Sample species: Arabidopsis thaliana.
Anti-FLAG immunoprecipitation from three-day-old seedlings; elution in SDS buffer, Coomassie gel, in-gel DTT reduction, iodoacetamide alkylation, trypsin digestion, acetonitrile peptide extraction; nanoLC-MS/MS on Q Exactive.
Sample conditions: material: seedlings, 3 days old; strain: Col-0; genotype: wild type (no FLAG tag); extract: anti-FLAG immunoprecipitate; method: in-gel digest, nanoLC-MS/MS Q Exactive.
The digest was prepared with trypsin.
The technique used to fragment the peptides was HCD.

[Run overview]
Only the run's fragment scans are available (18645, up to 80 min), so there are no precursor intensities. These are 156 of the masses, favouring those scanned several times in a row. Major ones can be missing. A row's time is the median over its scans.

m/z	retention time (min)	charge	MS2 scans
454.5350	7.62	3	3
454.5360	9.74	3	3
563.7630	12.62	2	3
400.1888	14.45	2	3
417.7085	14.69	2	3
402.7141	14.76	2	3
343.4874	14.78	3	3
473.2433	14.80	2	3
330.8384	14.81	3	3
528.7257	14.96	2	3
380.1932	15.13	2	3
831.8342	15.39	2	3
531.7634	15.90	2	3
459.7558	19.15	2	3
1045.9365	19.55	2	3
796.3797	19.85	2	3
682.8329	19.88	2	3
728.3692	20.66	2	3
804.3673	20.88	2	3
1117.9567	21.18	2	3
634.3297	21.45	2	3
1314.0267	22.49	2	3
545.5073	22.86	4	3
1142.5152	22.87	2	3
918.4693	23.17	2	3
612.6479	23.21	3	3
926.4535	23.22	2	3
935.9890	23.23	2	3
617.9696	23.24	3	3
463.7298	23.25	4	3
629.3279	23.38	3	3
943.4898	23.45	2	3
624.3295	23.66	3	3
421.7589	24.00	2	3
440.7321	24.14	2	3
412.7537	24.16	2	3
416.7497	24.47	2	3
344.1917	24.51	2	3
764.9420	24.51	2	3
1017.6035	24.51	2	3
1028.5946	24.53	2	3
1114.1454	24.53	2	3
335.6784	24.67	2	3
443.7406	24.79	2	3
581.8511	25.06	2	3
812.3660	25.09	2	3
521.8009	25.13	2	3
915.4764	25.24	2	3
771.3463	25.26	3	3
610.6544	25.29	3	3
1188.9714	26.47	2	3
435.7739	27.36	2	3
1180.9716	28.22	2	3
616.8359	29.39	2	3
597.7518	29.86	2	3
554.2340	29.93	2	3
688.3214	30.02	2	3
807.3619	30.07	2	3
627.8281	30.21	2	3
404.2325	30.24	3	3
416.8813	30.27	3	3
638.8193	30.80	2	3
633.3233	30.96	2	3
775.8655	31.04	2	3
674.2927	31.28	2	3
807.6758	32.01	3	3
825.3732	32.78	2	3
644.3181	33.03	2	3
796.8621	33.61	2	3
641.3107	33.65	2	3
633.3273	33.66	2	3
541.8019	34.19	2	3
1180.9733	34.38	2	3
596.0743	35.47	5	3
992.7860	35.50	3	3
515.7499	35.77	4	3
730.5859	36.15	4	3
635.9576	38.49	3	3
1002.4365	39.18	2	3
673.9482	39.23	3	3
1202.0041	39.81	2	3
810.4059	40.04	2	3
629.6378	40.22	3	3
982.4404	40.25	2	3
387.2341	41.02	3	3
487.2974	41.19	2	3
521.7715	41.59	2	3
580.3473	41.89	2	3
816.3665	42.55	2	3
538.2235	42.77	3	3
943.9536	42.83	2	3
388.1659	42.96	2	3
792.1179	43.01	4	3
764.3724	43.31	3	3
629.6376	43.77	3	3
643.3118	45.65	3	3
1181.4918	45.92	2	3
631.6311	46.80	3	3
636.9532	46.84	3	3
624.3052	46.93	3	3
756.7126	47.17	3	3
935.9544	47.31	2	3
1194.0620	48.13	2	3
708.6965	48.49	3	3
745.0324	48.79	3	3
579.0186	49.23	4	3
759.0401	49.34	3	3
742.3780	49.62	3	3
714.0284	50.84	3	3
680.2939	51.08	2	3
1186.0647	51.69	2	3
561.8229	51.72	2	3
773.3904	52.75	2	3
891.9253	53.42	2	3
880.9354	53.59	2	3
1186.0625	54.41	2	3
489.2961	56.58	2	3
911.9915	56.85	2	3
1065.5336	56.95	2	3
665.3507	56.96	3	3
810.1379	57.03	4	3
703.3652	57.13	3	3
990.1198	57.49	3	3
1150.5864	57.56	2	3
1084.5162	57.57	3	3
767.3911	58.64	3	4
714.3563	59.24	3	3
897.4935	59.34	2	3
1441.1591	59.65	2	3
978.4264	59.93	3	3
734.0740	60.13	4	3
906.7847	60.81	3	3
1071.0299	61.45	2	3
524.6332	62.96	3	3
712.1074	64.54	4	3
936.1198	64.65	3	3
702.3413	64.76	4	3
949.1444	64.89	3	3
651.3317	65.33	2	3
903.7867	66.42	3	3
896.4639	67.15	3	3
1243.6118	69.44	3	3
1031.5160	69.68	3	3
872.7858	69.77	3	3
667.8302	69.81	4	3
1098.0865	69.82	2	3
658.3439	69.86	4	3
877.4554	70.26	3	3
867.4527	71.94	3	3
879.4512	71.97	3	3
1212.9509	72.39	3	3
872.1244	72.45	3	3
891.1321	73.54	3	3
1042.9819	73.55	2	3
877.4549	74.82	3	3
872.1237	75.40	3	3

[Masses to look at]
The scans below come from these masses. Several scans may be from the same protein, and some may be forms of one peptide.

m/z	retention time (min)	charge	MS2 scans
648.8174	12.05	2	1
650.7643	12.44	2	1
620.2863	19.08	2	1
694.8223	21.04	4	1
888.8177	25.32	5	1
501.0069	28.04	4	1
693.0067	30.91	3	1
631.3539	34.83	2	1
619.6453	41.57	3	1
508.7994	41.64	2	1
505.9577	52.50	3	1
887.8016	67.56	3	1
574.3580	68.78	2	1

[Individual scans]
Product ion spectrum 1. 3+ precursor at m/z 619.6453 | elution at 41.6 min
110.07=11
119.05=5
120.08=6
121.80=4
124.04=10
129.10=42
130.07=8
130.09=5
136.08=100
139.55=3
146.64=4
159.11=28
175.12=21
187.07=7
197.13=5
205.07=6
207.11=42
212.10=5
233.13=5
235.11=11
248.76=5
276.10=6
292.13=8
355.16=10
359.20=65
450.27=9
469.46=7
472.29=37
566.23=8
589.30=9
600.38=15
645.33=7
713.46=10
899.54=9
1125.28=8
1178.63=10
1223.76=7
Sequence: YAGM(ox)LQYDGELKLPSR (confidence 99%)
What each peak is: 136.08: immonium Y | 359.20: y3 | 207.11: a2 | 472.29: y4 | 175.12: y1 | 600.38: y5 | 235.11: b2 | 713.46: y6 | 450.27: y8²⁺ | 899.54: y8 | 292.13: b3 | 187.07: GE internal | 205.07: GM(ox) internal | 276.10: AGM(ox) internal

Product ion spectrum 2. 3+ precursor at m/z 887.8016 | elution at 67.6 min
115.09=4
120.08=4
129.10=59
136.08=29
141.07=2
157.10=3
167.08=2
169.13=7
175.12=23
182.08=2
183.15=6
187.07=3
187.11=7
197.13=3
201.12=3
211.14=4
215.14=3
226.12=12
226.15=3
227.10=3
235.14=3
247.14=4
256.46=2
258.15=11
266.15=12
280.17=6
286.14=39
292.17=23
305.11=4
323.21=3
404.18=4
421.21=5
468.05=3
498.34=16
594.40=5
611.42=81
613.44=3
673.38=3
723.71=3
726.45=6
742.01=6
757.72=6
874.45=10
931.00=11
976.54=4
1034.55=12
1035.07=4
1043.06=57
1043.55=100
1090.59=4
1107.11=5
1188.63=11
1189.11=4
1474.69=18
Sequence: unknown

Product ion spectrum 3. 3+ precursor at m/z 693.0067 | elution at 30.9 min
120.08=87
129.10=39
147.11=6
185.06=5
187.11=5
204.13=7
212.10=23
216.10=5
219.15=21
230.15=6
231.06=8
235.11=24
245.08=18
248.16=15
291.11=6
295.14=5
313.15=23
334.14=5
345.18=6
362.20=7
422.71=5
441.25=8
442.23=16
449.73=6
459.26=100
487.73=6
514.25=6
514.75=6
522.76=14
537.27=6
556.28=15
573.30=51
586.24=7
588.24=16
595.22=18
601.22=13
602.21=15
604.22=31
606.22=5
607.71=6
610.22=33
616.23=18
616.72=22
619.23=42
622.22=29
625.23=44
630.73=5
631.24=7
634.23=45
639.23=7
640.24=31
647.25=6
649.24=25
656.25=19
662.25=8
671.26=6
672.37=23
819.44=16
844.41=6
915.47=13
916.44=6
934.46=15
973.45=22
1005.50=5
Sequence: KKLEDDDEVADFVNPNTK (confidence 99%)
What each peak is: 459.26: y4 | 120.08: immonium F | 573.30: y5 | 129.10: b2²⁺ | 672.37: y6 | 212.10: NP internal | 313.15: PNT internal | 973.45: b8 | 245.08: ED internal | 819.44: y7 | 442.23: y4-NH3 | 248.16: y2 | 934.46: y8 | 441.25: y4-H2O | 231.06: DD internal | 362.20: y3 | 345.18: y3-NH3 | 844.41: b7 | 147.11: y1 | 230.15: y2-H2O | 422.71: b7²⁺ | 334.14: ADF internal | 216.10: NT internal | 295.14: PNT-H2O internal | 1005.50: y9

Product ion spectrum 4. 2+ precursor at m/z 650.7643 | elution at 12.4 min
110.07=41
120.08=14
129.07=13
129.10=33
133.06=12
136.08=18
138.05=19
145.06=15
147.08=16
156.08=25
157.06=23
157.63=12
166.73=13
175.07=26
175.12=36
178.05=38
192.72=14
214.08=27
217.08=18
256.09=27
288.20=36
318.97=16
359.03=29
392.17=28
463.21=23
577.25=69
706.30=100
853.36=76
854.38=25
Sequence: SSGSEFENAC(cam)GR (confidence 99%)
What each peak is: 706.30: y6 | 853.36: y7 | 577.25: y5 | 175.12: y1 | 392.17: y3 | 214.08: b3-H2O | 175.07: b2 | 463.21: y4 | 157.06: b2-H2O | 217.08: SE internal | 147.08: a2 | 145.06: SG internal | 120.08: immonium F

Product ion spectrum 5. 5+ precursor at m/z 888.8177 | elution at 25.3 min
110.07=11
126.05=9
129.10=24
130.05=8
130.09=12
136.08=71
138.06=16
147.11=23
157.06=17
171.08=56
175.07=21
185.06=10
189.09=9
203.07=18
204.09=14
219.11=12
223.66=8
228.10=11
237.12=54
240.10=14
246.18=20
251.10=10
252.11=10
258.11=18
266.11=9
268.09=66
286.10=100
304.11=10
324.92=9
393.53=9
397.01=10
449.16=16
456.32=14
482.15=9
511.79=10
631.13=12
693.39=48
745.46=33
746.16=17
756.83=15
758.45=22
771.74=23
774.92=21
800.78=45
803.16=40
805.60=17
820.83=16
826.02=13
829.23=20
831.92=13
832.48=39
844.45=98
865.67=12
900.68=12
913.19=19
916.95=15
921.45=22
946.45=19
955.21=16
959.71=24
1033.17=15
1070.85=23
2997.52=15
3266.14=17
Sequence: unassigned

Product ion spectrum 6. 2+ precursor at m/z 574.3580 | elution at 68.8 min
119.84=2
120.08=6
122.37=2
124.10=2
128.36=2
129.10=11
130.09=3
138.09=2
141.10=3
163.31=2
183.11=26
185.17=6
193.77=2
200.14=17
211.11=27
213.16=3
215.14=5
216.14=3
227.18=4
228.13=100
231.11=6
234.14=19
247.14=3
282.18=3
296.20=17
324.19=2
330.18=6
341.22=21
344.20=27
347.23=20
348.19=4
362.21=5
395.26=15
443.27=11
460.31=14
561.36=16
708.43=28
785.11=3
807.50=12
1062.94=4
Sequence: LNLVFTLLSK (confidence 99%)
What each peak is: 228.13: b2 | 708.43: y6 | 211.11: b2-NH3 | 344.20: FTL-H2O internal | 341.22: b3 | 347.23: y3 | 234.14: y2 | 200.14: a2 | 561.36: y5 | 460.31: y4 | 807.50: y7 | 129.10: y1-H2O | 120.08: immonium F | 185.17: LV-CO internal | 330.18: VFT-H2O internal | 362.21: FTL internal | 215.14: TL internal | 227.18: LL internal | 348.19: VFT internal | 216.14: y2-H2O | 130.09: y1-NH3 | 247.14: VF internal | 213.16: LV internal | 324.19: b3-NH3

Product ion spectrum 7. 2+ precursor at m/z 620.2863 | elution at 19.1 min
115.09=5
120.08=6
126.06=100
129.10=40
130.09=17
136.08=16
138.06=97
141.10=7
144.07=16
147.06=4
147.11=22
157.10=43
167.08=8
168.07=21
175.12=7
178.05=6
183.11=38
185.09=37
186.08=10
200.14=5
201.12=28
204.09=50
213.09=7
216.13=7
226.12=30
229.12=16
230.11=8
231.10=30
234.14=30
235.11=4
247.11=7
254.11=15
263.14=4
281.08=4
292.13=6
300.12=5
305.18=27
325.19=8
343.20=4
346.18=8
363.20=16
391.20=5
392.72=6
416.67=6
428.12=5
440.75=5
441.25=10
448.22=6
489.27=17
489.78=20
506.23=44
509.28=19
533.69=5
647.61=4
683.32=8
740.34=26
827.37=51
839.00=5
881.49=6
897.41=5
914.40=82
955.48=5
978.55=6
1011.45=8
Sequence: LDPSSGC(pam)GFASK (confidence 90%)
What each peak is: 914.40: y9 | 827.37: y8 | 506.23: y10²⁺ | 129.10: y1-H2O | 234.14: y2 | 201.12: a2 | 305.18: y3 | 740.34: y7 | 147.11: y1 | 509.28: y5 | 130.09: y1-NH3 | 229.12: b2 | 683.32: y6 | 1011.45: y10 | 216.13: y2-H2O | 120.08: immonium F | 300.12: DPS internal

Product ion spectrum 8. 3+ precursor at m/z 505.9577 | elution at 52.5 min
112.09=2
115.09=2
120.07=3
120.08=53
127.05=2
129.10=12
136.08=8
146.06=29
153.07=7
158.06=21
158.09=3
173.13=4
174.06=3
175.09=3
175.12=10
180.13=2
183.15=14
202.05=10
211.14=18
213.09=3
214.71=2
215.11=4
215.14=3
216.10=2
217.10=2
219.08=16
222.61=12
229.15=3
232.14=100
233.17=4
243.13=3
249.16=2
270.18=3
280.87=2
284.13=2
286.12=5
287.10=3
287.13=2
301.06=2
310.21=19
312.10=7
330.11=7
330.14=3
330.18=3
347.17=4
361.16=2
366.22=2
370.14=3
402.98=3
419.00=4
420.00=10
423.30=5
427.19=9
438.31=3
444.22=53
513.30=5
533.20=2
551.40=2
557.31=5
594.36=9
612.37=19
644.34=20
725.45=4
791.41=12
Sequence: SSKPIVLFSIPDGR (confidence 99%)
What each peak is: 232.14: y2 | 120.08: immonium F | 444.22: y4 | 644.34: y6 | 310.21: PIV internal | 612.37: b6 | 211.14: PI internal | 183.15: PI-CO internal | 222.61: y4²⁺ | 791.41: y7 | 175.12: y1 | 427.19: y4-NH3 | 594.36: b6-H2O | 513.30: b5 | 423.30: PIVL internal | 557.31: y5 | 215.11: y2-NH3 | 347.17: y3 | 725.45: b7 | 158.09: y1-NH3 | 213.09: PD internal | 438.31: KPIV internal | 330.14: y3-NH3 | 112.09: immonium R-NH3

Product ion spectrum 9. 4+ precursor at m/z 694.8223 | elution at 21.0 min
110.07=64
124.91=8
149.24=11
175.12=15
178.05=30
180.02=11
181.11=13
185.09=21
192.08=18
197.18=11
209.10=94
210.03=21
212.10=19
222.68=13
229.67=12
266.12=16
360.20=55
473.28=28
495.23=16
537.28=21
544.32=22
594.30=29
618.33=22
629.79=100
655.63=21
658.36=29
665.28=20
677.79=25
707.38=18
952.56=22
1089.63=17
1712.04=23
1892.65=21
Sequence: unassigned

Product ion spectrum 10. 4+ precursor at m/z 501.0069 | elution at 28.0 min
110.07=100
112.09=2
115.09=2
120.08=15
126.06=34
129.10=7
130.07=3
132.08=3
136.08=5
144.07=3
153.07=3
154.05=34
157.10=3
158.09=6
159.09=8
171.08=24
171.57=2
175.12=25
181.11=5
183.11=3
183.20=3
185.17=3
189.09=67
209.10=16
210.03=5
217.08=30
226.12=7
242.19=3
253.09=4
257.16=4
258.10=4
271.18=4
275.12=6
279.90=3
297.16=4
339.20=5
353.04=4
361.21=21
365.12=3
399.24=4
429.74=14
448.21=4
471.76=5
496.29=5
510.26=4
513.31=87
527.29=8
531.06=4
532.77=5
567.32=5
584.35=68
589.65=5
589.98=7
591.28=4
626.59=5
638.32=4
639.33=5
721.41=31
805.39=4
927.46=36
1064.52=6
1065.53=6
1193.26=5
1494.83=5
Sequence: SEAGRIEVWDHHAPQLR (confidence 90%)
What each peak is: 110.07: immonium H | 513.31: y4 | 584.35: y5 | 189.09: a2 | 721.41: y6 | 217.08: b2 | 175.12: y1 | 361.21: y6²⁺ | 209.10: HA internal | 429.74: y7²⁺ | 159.09: immonium W | 226.12: PQ internal | 275.12: HH internal | 158.09: y1-NH3 | 339.20: PQL internal | 496.29: y4-NH3 | 567.32: y5-NH3 | 181.11: HA-CO internal | 399.24: y3-NH3 | 253.09: DH internal | 257.16: y4²⁺ | 297.16: APQ internal | 271.18: y2-NH3 | 112.09: immonium R-NH3

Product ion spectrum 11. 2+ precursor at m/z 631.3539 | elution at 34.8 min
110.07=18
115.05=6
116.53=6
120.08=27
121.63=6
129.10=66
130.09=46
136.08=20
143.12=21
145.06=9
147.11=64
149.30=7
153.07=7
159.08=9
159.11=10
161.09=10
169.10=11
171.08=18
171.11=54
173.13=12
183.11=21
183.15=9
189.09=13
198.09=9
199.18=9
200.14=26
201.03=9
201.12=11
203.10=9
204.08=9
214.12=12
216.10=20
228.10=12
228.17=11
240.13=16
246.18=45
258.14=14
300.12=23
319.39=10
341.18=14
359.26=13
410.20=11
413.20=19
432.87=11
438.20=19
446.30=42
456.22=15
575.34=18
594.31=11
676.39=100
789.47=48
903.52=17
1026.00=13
Sequence: IGSTNITESIVK (confidence 99%)
What each peak is: 676.39: y6 | 129.10: y1-H2O | 147.11: y1 | 171.11: b2 | 789.47: y7 | 130.09: y1-NH3 | 246.18: y2 | 446.30: y4 | 143.12: a2 | 183.11: SI-H2O internal | 216.10: TN internal | 171.08: ST-H2O internal | 575.34: y5 | 903.52: y8 | 240.13: b3-H2O | 258.14: b3 | 341.18: b4-H2O | 359.26: y3 | 189.09: ST internal | 173.13: SI-CO internal | 228.17: y2-H2O | 201.12: SI internal | 161.09: ST-CO internal | 145.06: GS internal | 198.09: TN-H2O internal

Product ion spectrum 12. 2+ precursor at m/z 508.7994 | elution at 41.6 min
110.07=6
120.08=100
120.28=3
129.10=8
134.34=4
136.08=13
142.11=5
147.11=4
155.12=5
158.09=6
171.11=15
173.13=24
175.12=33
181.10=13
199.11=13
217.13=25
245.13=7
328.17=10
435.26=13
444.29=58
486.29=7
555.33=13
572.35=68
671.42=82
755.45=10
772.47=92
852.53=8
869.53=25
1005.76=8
Sequence: FPTVQGIVR (confidence 99%)
What each peak is: 120.08: immonium F | 772.47: y7 | 671.42: y6 | 572.35: y5 | 444.29: y4 | 175.12: y1 | 217.13: a2 | 171.11: GI internal | 181.10: PT-H2O internal | 555.33: y5-NH3 | 435.26: y8²⁺ | 199.11: PT internal | 328.17: b3-H2O | 755.45: y7-NH3 | 245.13: b2 | 158.09: y1-NH3

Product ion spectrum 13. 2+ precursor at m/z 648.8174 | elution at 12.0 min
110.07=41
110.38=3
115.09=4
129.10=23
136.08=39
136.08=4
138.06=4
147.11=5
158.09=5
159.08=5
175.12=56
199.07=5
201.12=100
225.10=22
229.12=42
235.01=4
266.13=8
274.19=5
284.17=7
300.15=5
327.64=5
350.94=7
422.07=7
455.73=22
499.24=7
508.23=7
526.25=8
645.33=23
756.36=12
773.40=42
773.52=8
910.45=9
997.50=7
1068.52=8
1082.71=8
Sequence: DLASHQNQLDR (confidence 99%)
What each peak is: 201.12: a2 | 175.12: y1 | 773.40: y6 | 229.12: b2 | 110.07: immonium H | 645.33: y5 | 455.73: y7²⁺ | 225.10: SH internal | 756.36: y6-NH3 | 910.45: y7 | 526.25: y9-NH3²⁺ | 1068.52: y9 | 266.13: HQ internal | 508.23: HQNQ internal | 997.50: y8 | 499.24: y8²⁺ | 300.15: b3 | 159.08: AS internal | 158.09: y1-NH3

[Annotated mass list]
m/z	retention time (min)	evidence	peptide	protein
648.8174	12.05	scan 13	DLASHQNQLDR	CRA1
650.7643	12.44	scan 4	SSGSEFENAC(cam)GR	At5g26710
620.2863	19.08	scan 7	LDPSSGC(pam)GFASK	XTH7
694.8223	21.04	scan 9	unknown	-
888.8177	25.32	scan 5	unknown	-
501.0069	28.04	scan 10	SEAGRIEVWDHHAPQLR	CRA1
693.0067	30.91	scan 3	KKLEDDDEVADFVNPNTK	At5g26710
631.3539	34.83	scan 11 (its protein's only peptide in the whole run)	IGSTNITESIVK	rps8 (rests on one peptide)
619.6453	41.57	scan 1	YAGM(ox)LQYDGELKLPSR	PGM2 (or a close relative)
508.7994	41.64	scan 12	FPTVQGIVR	At5g26710
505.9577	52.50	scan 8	SSKPIVLFSIPDGR	At5g26710
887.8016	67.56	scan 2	unknown	-
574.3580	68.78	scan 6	LNLVFTLLSK	At5g26710

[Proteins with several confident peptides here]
- Scans 3, 4, 6, 8 and 12: 5 peptides of Glutamate--tRNA ligase, cytoplasmic (At5g26710, O82462). These scans cover residues 92-103, 442-451, 471-479, 649-666 and 703-716 of its 719 residues.
- Scans 10 and 13: 2 peptides of 12S seed storage protein CRA1 (CRA1, P15455). These scans cover residues 52-68 and 176-186 of its 472 residues.